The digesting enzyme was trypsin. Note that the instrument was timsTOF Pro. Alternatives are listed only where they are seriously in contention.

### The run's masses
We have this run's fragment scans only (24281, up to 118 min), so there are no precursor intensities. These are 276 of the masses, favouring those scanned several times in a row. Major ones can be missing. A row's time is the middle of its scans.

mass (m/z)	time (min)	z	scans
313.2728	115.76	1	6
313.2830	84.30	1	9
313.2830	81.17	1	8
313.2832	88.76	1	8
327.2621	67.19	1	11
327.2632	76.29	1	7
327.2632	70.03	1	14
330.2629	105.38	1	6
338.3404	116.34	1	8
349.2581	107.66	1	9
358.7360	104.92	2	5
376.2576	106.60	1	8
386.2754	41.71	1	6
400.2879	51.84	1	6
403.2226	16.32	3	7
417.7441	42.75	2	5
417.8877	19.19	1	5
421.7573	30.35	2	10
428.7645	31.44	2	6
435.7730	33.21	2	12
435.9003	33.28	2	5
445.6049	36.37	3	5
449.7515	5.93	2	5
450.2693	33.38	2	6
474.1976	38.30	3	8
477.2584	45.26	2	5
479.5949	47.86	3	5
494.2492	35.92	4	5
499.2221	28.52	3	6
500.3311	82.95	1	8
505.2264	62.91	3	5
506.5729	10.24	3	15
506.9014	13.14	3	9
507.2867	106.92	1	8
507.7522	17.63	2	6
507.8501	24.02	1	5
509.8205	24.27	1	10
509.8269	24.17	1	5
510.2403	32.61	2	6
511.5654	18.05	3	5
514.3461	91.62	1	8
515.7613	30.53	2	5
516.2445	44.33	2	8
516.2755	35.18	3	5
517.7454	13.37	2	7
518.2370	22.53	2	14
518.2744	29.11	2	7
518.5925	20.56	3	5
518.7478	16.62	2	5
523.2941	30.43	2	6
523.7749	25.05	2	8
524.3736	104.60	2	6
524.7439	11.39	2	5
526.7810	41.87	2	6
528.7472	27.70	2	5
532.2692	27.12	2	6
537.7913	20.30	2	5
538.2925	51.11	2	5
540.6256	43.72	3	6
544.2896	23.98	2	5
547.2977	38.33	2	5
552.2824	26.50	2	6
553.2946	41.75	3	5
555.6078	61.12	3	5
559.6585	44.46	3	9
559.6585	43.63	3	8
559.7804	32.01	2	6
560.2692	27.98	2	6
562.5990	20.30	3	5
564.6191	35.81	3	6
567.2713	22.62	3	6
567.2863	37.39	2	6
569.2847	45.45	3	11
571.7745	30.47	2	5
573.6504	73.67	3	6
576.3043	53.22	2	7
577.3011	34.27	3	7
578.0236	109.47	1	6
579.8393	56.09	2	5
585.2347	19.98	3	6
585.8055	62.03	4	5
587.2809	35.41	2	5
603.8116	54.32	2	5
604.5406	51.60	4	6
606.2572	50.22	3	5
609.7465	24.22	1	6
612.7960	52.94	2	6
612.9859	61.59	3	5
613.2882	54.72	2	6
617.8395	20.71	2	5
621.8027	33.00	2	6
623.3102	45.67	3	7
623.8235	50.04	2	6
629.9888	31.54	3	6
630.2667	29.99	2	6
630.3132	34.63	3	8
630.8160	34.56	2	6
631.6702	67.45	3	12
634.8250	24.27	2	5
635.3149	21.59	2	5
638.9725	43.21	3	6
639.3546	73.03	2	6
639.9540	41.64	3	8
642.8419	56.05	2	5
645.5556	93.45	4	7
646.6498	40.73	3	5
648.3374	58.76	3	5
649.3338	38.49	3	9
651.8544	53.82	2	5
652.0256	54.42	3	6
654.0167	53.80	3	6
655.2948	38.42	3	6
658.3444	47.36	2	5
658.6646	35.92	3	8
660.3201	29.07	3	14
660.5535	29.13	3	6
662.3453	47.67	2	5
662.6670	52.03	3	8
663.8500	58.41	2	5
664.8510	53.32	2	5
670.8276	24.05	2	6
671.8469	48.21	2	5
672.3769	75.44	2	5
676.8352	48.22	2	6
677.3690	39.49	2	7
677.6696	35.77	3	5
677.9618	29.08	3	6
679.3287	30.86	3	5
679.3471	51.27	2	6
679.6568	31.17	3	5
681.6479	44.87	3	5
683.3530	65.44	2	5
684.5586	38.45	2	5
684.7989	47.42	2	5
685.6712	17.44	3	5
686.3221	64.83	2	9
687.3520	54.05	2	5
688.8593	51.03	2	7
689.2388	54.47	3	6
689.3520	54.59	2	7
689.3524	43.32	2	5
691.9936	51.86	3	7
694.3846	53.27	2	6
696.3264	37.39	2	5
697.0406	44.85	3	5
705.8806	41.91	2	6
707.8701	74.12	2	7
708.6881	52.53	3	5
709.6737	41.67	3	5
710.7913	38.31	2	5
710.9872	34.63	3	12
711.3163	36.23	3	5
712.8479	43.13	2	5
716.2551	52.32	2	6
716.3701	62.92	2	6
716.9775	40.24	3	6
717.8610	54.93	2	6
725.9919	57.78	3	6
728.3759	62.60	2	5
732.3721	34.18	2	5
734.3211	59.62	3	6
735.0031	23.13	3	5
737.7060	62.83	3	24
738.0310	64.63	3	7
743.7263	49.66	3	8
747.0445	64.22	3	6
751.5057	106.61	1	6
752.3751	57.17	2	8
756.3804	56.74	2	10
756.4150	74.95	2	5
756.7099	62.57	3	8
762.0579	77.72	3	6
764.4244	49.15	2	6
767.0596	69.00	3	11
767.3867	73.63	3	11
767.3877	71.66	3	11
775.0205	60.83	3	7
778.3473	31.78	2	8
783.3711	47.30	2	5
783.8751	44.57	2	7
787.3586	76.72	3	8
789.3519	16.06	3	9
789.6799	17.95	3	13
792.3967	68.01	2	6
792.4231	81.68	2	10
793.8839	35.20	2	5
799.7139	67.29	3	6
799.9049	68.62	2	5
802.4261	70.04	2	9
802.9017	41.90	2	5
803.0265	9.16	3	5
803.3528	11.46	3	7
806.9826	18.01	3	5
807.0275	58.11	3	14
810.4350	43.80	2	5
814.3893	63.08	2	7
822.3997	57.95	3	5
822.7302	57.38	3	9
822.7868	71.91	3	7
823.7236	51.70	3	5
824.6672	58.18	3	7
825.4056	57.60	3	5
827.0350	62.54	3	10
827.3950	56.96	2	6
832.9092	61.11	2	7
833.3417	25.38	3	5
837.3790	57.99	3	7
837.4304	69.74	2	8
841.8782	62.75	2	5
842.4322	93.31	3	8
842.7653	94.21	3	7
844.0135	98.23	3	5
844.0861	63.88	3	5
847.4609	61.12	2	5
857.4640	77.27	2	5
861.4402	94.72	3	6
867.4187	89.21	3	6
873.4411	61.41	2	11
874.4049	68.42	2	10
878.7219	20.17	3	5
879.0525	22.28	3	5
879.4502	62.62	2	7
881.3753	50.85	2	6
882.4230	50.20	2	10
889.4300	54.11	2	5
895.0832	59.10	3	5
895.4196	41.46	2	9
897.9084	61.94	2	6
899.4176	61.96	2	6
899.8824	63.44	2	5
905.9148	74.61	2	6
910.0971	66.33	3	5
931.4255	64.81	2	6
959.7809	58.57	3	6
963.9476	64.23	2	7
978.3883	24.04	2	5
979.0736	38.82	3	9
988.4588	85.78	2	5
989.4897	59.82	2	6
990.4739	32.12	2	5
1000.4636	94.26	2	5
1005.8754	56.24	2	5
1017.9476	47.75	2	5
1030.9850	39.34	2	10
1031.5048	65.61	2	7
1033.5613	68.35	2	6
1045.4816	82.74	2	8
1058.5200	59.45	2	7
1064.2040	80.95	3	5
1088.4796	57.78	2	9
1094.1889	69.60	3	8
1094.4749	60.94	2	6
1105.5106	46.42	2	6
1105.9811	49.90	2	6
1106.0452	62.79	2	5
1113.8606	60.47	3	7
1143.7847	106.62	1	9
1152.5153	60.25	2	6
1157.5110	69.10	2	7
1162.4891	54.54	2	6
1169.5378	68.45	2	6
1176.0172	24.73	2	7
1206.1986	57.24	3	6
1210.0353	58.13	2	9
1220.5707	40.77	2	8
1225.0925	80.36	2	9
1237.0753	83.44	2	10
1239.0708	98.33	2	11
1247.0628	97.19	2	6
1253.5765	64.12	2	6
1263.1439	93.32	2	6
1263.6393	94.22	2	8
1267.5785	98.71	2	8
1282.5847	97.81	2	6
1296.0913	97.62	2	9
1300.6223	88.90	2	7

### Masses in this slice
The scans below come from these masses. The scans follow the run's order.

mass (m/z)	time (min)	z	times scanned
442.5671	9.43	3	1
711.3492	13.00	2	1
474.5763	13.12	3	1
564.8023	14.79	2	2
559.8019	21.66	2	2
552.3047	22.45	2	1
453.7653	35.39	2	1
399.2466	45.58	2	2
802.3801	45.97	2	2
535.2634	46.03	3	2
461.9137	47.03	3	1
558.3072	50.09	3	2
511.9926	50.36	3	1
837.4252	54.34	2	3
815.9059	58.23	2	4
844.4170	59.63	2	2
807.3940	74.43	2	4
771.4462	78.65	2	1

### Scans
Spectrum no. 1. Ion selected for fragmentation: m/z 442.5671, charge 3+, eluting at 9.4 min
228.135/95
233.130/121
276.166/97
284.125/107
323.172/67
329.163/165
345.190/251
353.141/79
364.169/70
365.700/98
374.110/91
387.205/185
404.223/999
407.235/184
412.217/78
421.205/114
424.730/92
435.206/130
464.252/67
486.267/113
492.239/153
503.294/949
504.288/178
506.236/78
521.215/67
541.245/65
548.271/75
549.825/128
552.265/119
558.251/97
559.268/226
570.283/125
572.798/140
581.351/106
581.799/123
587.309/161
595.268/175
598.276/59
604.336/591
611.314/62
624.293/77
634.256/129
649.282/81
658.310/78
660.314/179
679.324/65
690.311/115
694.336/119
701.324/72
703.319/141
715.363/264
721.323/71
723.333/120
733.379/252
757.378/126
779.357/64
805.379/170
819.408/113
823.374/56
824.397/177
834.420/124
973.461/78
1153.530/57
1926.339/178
Peaks accounted for: 404.22 y3, 503.29 y4, 604.34 y5, 715.36 y6-18, 733.38 y6, 345.19 b3-18, 387.21 y3-17, 805.38 b7-18, 587.31 y5-17, 492.24 b4, 572.80 y10-18^2, 834.42 y7, 581.80 y10^2, 486.27 y4-17, 276.17 y2, 823.37 b7
Rank 1: YKAETETVQTR
Est. probability: 0.90
Runners-up: nothing close

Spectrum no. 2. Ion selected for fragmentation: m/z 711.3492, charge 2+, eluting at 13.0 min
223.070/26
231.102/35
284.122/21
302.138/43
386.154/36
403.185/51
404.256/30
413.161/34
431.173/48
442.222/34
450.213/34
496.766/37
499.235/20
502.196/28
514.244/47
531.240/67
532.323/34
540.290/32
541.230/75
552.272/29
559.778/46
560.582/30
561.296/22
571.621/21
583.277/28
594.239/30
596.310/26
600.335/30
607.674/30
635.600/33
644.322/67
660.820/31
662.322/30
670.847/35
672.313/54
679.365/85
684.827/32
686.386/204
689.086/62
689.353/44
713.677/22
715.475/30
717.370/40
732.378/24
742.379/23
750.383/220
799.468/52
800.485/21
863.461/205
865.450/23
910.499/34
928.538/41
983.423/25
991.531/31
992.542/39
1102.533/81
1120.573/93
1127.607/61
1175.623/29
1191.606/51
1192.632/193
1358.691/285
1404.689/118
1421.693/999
Peaks accounted for: 1421.69 parent, 750.38 y6, 863.46 y7, 686.39 y6-64, 1120.57 y9, 679.37 y5, 541.23 b5-18, 644.32 a6, 1127.61 y10-64, 672.31 b6, 799.47 y7-64, 1191.61 y10, 431.17 b4, 302.14 b3, 231.10 b2, 532.32 y4, 413.16 b4-18, 660.82 y11^2, 991.53 y8, 404.26 y3, 662.32 y5-17, 552.27 y9-17^2, 596.31 y10^2, 732.38 y6-18, 284.12 b3-18
Rank 1: TEAEQIAM(+15.99)QTRK
Est. probability: 0.99
Runners-up: nothing close

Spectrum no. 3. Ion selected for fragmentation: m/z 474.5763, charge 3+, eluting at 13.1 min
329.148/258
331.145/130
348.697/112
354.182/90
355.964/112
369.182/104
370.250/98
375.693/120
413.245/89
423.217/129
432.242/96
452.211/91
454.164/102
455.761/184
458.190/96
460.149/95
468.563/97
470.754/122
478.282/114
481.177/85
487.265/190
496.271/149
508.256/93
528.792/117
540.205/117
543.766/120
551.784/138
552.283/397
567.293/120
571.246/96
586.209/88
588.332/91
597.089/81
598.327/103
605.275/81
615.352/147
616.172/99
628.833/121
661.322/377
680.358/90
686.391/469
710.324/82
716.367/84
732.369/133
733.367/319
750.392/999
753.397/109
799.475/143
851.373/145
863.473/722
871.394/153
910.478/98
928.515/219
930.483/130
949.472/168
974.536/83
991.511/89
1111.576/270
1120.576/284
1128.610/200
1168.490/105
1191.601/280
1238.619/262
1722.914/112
The same neutral mass as scan 2, in a different charge state and at about the same time. Recurring here: scan 2's y6, y7, y9 and y10.
Peaks accounted for: 750.39 y6, 863.47 y7, 686.39 y6-64, 552.28 y9-17^2, 733.37 y6-17, 1120.58 y9, 1191.60 y10, 487.27 y8-18^2, 496.27 y8^2, 615.35 y5-64, 799.48 y7-64, 551.78 y9-18^2, 468.56 parent-18^3, 458.19 int(EAEQ), 432.24 y7^2
Rank 1: TEAEQIAM(+15.99)QTRK
Est. probability: 0.90
Runners-up: nothing close

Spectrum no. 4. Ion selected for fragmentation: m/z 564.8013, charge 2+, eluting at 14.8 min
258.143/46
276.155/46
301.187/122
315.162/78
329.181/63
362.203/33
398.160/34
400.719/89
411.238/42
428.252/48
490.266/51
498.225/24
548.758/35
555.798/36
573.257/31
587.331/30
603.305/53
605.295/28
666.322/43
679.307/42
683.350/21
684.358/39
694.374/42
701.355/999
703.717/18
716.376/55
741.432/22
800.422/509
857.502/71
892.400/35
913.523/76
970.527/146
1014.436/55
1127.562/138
Peaks accounted for: 701.36 y8, 800.42 y9, 970.53 y11, 301.19 a4, 400.72 y9^2, 913.52 y10, 329.18 b4, 490.27 y5, 428.25 b5, 258.14 int(SGI), 555.80 parent-18^2, 362.20 y4, 683.35 y8-18
Rank 1: ASGIVPGGQASGK
Est. probability: 0.99
Runners-up: nothing close

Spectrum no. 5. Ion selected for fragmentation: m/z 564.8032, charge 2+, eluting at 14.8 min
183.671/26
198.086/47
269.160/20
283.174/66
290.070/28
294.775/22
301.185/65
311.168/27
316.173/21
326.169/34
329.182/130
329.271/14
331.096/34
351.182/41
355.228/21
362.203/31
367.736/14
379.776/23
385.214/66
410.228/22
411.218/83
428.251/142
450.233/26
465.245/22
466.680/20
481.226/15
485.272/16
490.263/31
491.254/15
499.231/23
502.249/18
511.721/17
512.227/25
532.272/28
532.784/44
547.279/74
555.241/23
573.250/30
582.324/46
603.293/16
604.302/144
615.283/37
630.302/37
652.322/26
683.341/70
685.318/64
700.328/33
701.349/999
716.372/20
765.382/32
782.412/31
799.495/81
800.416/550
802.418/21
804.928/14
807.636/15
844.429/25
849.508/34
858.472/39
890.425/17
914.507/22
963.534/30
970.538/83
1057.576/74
The same precursor as scan 4 and at about the same time. Recurring here: scan 4's b4, b5, y4, y5, y8, y9 and y11.
Peaks accounted for: 701.35 y8, 800.42 y9, 604.30 y7, 428.25 b5, 329.18 b4, 970.54 y11, 1057.58 y12, 547.28 y6, 683.34 y8-18, 301.19 a4, 198.09 b3-18, 582.32 b7, 351.18 y8^2, 490.26 y5, 782.41 y9-18, 362.20 y4, 311.17 b4-18
Rank 1: ASGIVPGGQASGK
Est. probability: 0.99
Runners-up: nothing close

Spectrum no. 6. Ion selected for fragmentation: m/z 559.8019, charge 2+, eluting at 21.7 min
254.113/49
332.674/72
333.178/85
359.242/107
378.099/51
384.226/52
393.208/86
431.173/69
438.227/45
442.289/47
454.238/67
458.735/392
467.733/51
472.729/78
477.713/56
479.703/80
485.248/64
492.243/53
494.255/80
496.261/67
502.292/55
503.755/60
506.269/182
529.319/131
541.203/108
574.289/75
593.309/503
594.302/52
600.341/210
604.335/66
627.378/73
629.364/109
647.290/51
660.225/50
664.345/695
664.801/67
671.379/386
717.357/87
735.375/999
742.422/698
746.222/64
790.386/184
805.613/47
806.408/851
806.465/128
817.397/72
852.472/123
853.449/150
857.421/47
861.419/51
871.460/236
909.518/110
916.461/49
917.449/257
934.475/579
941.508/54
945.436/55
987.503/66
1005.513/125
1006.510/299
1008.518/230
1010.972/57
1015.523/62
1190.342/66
Peaks accounted for: 735.38 y7, 806.41 y8, 742.42 y8-64, 664.35 y6, 934.48 y9, 593.31 y5, 458.74 y9-18^2, 671.38 y7-64, 917.45 y9-17, 600.34 y6-64, 506.27 y4, 1005.51 y10, 359.24 y3, 717.36 y7-18, 494.26 y10-18^2, 332.67 y6^2, 987.50 y10-18, 941.51 y10-64, 384.23 b4, 916.46 y9-18, 438.23 b5-17
Rank 1: IAQAAASM(+15.99)LAR
Est. probability: 0.99
Runners-up: nothing close

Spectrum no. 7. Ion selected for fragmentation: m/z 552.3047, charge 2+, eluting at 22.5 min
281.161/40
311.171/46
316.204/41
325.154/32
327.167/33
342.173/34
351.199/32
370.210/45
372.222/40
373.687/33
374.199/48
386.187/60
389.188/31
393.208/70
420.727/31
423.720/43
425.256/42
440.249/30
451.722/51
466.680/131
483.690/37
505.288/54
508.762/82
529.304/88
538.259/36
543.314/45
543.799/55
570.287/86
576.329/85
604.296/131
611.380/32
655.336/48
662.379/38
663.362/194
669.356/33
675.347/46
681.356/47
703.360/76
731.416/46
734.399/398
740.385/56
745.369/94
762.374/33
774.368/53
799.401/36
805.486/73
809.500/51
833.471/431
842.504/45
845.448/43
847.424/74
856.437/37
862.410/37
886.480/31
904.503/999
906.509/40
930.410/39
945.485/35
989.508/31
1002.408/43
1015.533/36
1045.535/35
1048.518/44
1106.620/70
Peaks accounted for: 904.50 y10, 833.47 y9, 734.40 y8, 663.36 y7, 576.33 y6, 543.80 parent-17^2, 505.29 y5, 374.20 y4-18, 370.21 b4, 1015.53 y11-17, 886.48 b10
Rank 1: AQAVASALSSAK
Est. probability: 0.99
Runners-up: nothing close

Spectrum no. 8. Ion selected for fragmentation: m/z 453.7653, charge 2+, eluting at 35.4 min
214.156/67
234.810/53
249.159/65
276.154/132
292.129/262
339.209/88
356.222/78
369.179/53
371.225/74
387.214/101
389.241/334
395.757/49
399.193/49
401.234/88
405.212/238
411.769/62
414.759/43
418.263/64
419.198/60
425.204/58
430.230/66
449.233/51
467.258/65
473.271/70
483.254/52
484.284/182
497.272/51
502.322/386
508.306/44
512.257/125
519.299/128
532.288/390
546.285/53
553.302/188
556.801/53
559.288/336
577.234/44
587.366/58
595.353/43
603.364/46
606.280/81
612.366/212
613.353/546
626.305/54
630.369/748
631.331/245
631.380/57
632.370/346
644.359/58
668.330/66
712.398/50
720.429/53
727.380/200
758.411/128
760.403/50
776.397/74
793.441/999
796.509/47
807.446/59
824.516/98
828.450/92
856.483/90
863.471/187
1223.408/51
Peaks accounted for: 793.44 y6, 613.35 y5-17, 502.32 y4, 389.24 y3, 405.21 b3, 612.37 y5-18, 276.15 y2, 371.23 y3-18, 249.16 a2, 631.38 b5
Rank 1: IYQILEK
Est. probability: 0.85
Runners-up: anything else, probability 0.15

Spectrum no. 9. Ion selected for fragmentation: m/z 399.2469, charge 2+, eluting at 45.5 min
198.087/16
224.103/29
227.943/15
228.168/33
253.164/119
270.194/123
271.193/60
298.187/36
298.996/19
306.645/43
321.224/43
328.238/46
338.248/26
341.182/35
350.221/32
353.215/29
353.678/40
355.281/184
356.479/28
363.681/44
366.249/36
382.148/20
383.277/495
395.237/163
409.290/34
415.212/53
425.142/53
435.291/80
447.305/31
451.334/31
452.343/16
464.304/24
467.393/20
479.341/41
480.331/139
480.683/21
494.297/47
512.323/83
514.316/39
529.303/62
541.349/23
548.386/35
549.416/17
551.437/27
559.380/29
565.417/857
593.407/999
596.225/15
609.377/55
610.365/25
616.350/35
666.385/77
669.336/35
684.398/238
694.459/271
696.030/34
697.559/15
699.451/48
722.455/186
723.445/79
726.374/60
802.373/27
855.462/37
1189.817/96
Peaks accounted for: 593.41 b5, 565.42 a5, 383.28 b3, 694.46 a6, 684.40 y6, 722.46 b6, 355.28 a3, 480.33 b4, 270.19 b2, 253.16 b2-17, 666.39 y6-18, 415.21 y4, 366.25 b3-17, 353.22 b6-17^2
Rank 1: IRIPLEG
Est. probability: 0.99
Runners-up: nothing close

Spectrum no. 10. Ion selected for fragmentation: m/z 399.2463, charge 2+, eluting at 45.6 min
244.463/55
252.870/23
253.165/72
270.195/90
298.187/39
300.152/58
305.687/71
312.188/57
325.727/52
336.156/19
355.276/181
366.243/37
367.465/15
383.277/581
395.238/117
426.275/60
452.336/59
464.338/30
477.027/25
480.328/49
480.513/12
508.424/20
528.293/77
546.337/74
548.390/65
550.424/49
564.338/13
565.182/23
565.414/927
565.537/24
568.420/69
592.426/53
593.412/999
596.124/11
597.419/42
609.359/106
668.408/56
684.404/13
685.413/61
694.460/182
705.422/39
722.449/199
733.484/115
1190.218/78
The same precursor as scan 9 and at about the same time. Shared peaks include scan 9's b2, b3, b4, b5, b6 and y6.
Peaks accounted for: 593.41 b5, 565.41 a5, 383.28 b3, 722.45 b6, 694.46 a6, 355.28 a3, 270.20 b2, 528.29 y5, 253.17 b2-17, 452.34 a4, 300.15 y3-18, 480.33 b4, 705.42 b6-17, 366.24 b3-17, 684.40 y6
Rank 1: IRIPLEG
Est. probability: 0.99
Runners-up: nothing close

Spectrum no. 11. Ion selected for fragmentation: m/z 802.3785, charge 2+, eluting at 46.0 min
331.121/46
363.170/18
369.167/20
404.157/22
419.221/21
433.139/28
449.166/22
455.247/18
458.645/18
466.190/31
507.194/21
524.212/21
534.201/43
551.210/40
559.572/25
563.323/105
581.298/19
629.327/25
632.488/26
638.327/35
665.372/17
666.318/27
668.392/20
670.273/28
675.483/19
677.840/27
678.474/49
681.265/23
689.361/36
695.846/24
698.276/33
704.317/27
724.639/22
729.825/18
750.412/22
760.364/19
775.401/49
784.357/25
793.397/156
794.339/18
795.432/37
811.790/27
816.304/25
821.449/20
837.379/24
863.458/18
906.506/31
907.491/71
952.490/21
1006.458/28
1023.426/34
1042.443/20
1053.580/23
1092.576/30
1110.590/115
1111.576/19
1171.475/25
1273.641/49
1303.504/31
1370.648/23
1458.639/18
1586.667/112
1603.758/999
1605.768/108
Peaks accounted for: 793.40 parent-18^2, 1110.59 y9, 563.32 y4, 1273.64 y10, 775.40 y6-18, 331.12 b3, 551.21 b5, 1023.43 b9-18, 698.28 b6, 906.51 y7, 1092.58 y9-18, 681.27 b6-17, 1370.65 y11-18, 1053.58 y8, 794.34 b7-17
Rank 1: TNDYGFLETPYRK
Est. probability: 0.90
Runners-up: nothing close

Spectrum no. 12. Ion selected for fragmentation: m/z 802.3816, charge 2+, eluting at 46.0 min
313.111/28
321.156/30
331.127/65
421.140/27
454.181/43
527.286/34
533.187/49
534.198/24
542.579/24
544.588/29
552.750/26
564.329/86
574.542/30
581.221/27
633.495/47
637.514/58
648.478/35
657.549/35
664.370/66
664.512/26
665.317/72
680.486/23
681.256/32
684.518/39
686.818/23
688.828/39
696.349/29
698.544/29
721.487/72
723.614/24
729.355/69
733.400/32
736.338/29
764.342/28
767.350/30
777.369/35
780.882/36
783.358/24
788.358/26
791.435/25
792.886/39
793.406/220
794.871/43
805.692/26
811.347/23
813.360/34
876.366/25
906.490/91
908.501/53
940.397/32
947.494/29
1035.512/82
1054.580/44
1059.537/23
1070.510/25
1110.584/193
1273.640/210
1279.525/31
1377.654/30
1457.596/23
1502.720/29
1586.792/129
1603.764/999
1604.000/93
The same precursor as scan 11 and at about the same time. The peaks in common include that scan's b3, y7, y9 and y10.
Peaks accounted for: 1603.76 parent, 793.41 y6, 1273.64 y10, 1110.58 y9, 906.49 y7, 664.37 y5, 331.13 b3, 533.19 b5-18, 527.29 y8^2, 681.26 b6-17, 940.40 b8, 1502.72 y12, 313.11 b3-18, 783.36 a7, 811.35 b7
Rank 1: TNDYGFLETPYRK
Est. probability: 0.99
Runners-up: nothing close

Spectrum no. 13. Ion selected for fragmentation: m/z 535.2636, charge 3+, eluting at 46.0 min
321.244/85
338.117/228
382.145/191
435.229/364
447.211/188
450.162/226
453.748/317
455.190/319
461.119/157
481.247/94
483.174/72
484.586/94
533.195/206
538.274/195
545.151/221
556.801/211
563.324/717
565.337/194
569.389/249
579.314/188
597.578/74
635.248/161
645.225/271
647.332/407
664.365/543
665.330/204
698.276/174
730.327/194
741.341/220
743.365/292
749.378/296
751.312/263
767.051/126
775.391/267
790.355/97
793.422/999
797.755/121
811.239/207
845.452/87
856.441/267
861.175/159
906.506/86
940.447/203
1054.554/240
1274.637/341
The same neutral mass as scan 12, at another charge and at about the same time. The peaks in common include scan 12's y5, y6 and y7.
Peaks accounted for: 793.42 y6, 563.32 y4, 664.37 y5, 453.75 y7^2, 743.37 y12-17^2, 775.39 y6-18, 450.16 int(NDYG), 533.20 b5-18, 698.28 b6, 906.51 y7
Rank 1: TNDYGFLETPYRK
Est. probability: 0.90
Runners-up: nothing close

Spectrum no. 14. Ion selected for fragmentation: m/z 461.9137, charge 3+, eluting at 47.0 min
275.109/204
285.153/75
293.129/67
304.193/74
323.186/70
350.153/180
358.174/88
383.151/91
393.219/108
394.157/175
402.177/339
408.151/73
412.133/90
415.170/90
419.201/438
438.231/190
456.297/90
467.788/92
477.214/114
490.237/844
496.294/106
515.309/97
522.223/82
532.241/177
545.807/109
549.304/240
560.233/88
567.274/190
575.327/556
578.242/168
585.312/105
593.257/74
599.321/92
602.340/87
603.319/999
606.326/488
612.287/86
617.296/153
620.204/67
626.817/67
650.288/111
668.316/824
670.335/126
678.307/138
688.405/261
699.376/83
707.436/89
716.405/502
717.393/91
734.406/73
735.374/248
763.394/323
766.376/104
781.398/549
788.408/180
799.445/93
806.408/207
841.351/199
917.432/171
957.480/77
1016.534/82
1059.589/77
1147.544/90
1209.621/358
Peaks accounted for: 603.32 b5, 490.24 b4, 668.32 y5, 575.33 a5, 781.40 y6, 716.41 b6, 419.20 b3, 1209.62 y10-18, 402.18 b3-17, 763.39 y6-18, 688.41 a6, 438.23 y3, 567.27 y4, 394.16 int(TEY), 585.31 b5-18, 799.45 b7-18, 699.38 b6-17
Rank 1: RFDALLTEYQK
Est. probability: 0.99
Runners-up: nothing close

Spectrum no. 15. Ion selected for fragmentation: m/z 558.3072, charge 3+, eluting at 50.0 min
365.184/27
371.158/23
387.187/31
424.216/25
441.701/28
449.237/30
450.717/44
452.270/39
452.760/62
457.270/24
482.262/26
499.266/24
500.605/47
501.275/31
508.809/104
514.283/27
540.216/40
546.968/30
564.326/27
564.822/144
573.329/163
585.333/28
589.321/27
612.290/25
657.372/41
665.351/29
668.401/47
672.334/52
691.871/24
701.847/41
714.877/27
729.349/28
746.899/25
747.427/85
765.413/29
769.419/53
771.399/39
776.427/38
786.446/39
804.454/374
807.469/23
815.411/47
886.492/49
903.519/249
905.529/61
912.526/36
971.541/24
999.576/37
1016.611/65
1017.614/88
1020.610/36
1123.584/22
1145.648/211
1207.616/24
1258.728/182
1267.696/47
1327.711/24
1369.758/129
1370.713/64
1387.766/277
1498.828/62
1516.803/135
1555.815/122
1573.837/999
Peaks accounted for: 1573.84 y14, 804.45 y7, 1387.77 y12, 903.52 y8, 1145.65 y10, 1258.73 y11, 573.33 y10^2, 564.82 y10-17^2, 1516.80 y13, 1369.76 y12-18, 1555.82 y14-18, 508.81 y9^2, 747.43 y6, 1016.61 y9, 1498.83 y13-18, 886.49 y8-17, 786.45 y7-18, 452.27 y8^2, 999.58 y9-17, 589.32 b11-18^2, 564.33 y10-18^2
Rank 1: VGEEIEIVGIRETTK
Est. probability: 0.99
Runners-up: nothing close

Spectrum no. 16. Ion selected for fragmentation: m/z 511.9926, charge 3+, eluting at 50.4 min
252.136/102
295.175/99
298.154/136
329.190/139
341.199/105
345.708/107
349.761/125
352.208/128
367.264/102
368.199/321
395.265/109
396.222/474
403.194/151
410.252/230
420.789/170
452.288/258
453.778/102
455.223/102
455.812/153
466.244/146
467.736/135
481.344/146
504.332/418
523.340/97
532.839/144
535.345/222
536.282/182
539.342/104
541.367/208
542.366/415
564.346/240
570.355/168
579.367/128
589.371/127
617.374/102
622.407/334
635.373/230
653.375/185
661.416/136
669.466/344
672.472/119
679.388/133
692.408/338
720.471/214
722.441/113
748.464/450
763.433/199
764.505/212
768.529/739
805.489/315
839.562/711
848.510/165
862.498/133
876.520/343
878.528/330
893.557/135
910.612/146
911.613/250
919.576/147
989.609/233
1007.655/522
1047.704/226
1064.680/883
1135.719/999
Peaks accounted for: 1135.72 y12, 1064.68 y11, 768.53 y7, 839.56 y8, 1007.66 y10, 504.33 y10^2, 669.47 y6, 452.29 b5-18, 564.35 int(PAAVKP), 541.37 y5, 455.81 y9^2, 910.61 y9, 532.84 y11^2, 661.42 y14^2, 395.27 int(PAII)
Rank 1: LVSVAGPAAVKPAIIK
Est. probability: 0.99
Runners-up: nothing close

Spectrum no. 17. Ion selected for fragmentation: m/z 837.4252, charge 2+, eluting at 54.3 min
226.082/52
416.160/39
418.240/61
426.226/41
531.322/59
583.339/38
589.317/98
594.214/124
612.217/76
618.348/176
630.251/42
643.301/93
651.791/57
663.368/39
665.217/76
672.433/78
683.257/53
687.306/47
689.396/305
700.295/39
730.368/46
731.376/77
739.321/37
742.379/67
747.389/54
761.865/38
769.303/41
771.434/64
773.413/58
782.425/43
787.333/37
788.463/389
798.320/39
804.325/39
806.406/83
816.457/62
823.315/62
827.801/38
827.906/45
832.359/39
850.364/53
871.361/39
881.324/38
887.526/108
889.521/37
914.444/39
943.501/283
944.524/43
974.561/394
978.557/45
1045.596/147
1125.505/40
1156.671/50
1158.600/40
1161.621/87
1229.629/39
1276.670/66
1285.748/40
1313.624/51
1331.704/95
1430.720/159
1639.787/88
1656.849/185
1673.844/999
Peaks accounted for: 1673.84 parent, 974.56 y10, 788.46 y8, 689.40 y7, 618.35 y6, 1045.60 y11, 887.53 y9, 1331.70 y14, 612.22 b6-17, 771.43 y8-17, 418.24 y4, 531.32 y5, 683.26 b7-17, 226.08 b2-18, 1313.62 b14, 769.30 b8-18, 1125.51 b12-18, 700.30 b7, 787.33 b8
Rank 1: ENVGNDASVVASIGSVR
Est. probability: 0.99
Runners-up: nothing close

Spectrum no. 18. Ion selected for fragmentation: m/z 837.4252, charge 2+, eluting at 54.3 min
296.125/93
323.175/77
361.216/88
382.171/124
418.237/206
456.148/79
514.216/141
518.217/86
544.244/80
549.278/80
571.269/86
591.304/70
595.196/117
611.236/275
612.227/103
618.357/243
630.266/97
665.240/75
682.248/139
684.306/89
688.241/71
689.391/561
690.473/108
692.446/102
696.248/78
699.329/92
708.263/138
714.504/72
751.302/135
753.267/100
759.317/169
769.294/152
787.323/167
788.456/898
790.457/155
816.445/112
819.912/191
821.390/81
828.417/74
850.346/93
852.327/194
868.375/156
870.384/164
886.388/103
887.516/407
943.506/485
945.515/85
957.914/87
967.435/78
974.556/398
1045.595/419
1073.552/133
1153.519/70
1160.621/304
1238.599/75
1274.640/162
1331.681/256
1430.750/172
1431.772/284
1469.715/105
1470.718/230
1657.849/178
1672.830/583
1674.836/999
Same precursor as scan 17 and at about the same time. The peaks in common include that scan's y4, y6, y7, y8, y9, y10, y11 and y14.
Peaks accounted for: 788.46 y8, 689.39 y7, 1045.60 y11, 887.52 y9, 974.56 y10, 1160.62 y12, 611.24 b6-18, 1331.68 y14, 618.36 y6, 418.24 y4, 1430.75 y15, 759.32 a8, 787.32 b8, 868.38 b9-18, 769.29 b8-18, 514.22 b5, 382.17 b4-18, 612.23 b6-17, 886.39 b9, 361.22 y3, 967.44 b10-18, 1238.60 b13-18, 828.42 parent-18^2
Rank 1: ENVGNDASVVASIGSVR
Est. probability: 0.99
Runners-up: nothing close

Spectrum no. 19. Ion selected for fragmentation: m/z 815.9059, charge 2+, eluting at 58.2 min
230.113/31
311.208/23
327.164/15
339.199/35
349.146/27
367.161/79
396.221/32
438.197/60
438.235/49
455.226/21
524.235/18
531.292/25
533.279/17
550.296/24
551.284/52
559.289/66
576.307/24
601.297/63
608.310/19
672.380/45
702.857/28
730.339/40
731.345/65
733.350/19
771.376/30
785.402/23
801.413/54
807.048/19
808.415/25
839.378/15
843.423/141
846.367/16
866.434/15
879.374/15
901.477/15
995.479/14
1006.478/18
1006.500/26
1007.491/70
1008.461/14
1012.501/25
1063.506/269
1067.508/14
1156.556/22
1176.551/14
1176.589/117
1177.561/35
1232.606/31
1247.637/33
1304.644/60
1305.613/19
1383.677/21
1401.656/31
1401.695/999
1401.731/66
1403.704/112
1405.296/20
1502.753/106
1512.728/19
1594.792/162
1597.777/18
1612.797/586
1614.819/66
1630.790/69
Peaks accounted for: 1401.70 y13, 1063.51 y9, 843.42 y7, 1176.59 y10, 1502.75 y14, 367.16 b4-17, 559.29 int(PGAIGY), 601.30 y5, 438.20 b5-17, 1304.64 y12, 551.28 b6-17, 438.24 y4, 730.34 y6, 339.20 int(PGAI), 1247.64 y11, 396.22 int(PGAIG), 230.11 b2, 1232.61 b12-18, 771.38 b8-17, 1012.50 b10-18, 550.30 b6-18, 1383.68 y13-18, 455.23 b5, 608.31 b7-17, 1006.48 y8, 327.16 b3, 901.48 b9, 1176.55 b11-17
Rank 1: QTPGAIGYIEYGYAK
Est. probability: 0.99
Runners-up: nothing close

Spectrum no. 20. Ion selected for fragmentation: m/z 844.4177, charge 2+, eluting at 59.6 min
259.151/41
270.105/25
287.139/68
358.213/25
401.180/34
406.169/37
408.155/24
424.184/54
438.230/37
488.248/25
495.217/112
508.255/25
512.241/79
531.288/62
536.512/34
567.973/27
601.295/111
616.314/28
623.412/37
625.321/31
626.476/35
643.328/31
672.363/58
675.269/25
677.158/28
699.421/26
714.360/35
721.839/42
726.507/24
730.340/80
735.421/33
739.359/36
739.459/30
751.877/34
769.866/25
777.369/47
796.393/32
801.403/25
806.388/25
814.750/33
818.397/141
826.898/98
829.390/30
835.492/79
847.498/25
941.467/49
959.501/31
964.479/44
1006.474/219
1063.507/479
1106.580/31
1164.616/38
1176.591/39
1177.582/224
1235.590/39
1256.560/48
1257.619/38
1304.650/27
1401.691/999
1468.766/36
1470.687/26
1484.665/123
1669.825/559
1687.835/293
Against scan 19, this peptide measures about 57.02 Da heavier. The peaks in common include scan 19's y4, y5, y6, y8, y9, y10, y12 and y13. Shifted by that mass: scan 19's b2 to 287.14, b5 to 512.24.
Peaks accounted for: 1401.69 y13, 1063.51 y9, 1687.84 parent, 1006.47 y8, 495.22 b5-17, 601.30 y5, 730.34 y6, 512.24 b5, 287.14 b2, 424.18 b4-17, 941.47 b9-17, 1176.59 y10, 438.23 y4, 751.88 y14^2, 625.32 b6, 1304.65 y12, 1470.69 b13, 270.11 b2-17
Rank 1: (+57.02)-QTPGAIGYIEYGYAK
Est. probability: 0.90
Runners-up: nothing close

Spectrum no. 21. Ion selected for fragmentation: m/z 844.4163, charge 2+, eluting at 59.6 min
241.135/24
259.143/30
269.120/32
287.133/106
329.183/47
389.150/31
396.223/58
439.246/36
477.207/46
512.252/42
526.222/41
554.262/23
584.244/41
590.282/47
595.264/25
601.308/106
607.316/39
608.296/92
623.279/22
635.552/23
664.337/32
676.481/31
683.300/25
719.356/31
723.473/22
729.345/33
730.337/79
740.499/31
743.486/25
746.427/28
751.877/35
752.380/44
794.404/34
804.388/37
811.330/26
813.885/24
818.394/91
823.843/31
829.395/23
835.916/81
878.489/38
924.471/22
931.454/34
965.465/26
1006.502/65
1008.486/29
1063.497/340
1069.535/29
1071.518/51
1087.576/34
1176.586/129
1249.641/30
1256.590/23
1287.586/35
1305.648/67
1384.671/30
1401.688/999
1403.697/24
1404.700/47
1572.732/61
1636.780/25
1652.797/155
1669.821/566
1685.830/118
Same precursor as scan 20 and at about the same time. The peaks in common include scan 20's b2, b5, y5, y6, y9, y10, y13 and y14^2.
Peaks accounted for: 1401.69 y13, 1063.50 y9, 1176.59 y10, 287.13 b2, 601.31 y5, 608.30 b6-17, 835.92 parent-17^2, 730.34 y6, 1006.50 y8, 396.22 int(PGAIG), 752.38 y14^2 M+1, 512.25 b5, 607.32 b6-18, 751.88 y14^2, 269.12 b2-18, 664.34 b7-18, 1384.67 y13-17, 259.14 a2, 1069.54 b10-18
Rank 1: (+57.02)-QTPGAIGYIEYGYAK
Est. probability: 0.90
Runners-up: nothing close

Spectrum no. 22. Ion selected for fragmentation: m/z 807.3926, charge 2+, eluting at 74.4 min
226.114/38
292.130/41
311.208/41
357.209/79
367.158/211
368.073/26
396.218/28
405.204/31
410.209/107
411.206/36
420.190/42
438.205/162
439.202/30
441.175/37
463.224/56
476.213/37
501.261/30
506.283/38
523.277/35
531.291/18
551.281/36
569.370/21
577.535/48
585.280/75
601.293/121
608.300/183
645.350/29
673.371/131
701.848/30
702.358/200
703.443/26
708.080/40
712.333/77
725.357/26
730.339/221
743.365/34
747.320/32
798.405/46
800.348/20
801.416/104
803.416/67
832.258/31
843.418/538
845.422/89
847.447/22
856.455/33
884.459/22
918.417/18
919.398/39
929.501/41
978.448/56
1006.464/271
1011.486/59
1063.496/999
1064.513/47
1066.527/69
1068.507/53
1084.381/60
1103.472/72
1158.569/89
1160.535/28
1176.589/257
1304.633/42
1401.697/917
Compared with scan 19, this peptide measures about 17.03 Da lighter. The peaks in common include that scan's y5, y6, y7, y8, y9, y10, y12 and y13. Shifted by that mass: scan 19's b5 to 438.21, b9 to 884.46.
Peaks accounted for: 1063.50 y9, 1401.70 y13, 843.42 y7, 1006.46 y8, 1176.59 y10, 730.34 y6, 367.16 b4, 608.30 b7, 438.21 b5, 601.29 y5, 1158.57 y10-18, 712.33 y6-18, 420.19 b5-18, 1304.63 y12, 292.13 b3-18, 551.28 b6, 743.37 y14-17^2, 856.46 a9, 884.46 b9
Rank 1: (-17.03)-QTPGAIGYIEYGYAK
Est. probability: 0.99
Runners-up: nothing close

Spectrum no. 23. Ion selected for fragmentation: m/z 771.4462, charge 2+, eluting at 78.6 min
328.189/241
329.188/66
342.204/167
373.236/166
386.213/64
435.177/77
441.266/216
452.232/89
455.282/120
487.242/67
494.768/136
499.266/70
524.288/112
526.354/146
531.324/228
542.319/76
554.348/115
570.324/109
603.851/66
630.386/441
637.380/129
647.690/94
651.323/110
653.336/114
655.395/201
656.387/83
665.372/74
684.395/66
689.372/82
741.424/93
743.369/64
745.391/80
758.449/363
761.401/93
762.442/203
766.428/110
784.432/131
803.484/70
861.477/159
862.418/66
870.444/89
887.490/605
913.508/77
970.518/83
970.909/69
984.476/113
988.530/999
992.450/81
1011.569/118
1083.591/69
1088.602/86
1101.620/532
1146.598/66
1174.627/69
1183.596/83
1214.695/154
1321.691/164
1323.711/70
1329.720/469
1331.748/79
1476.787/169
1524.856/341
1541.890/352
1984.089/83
Peaks accounted for: 988.53 y9, 887.49 y8, 1101.62 y10, 1329.72 y12, 630.39 y6, 758.45 y7, 328.19 b3, 531.32 y5, 441.27 b4, 762.44 parent-18^2, 655.40 b6, 1214.70 y11, 526.35 a5, 494.77 y9^2, 784.43 b7, 637.38 b6-18, 1011.57 b9, 554.35 b5, 766.43 b7-18, 741.42 y7-17, 870.44 y8-17, 970.52 y9-18, 542.32 y10-18^2, 665.37 y12^2, 1083.59 y10-18
Rank 1: IVDLLTEQVSAVVR
Est. probability: 0.99
Runners-up: nothing close

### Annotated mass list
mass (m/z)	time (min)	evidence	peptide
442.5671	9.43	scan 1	YKAETETVQTR
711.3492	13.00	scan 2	TEAEQIAM(+15.99)QTRK
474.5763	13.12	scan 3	TEAEQIAM(+15.99)QTRK
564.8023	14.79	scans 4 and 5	ASGIVPGGQASGK
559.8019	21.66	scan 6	IAQAAASM(+15.99)LAR
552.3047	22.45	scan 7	AQAVASALSSAK
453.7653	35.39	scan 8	IYQILEK
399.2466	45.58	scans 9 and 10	IRIPLEG
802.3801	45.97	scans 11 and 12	TNDYGFLETPYRK
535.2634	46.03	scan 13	TNDYGFLETPYRK
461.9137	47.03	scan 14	RFDALLTEYQK
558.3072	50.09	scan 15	VGEEIEIVGIRETTK
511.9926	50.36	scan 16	LVSVAGPAAVKPAIIK
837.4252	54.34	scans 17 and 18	ENVGNDASVVASIGSVR
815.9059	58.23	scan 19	QTPGAIGYIEYGYAK
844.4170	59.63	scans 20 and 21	(+57.02)-QTPGAIGYIEYGYAK
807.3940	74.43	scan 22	(-17.03)-QTPGAIGYIEYGYAK
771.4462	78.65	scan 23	IVDLLTEQVSAVVR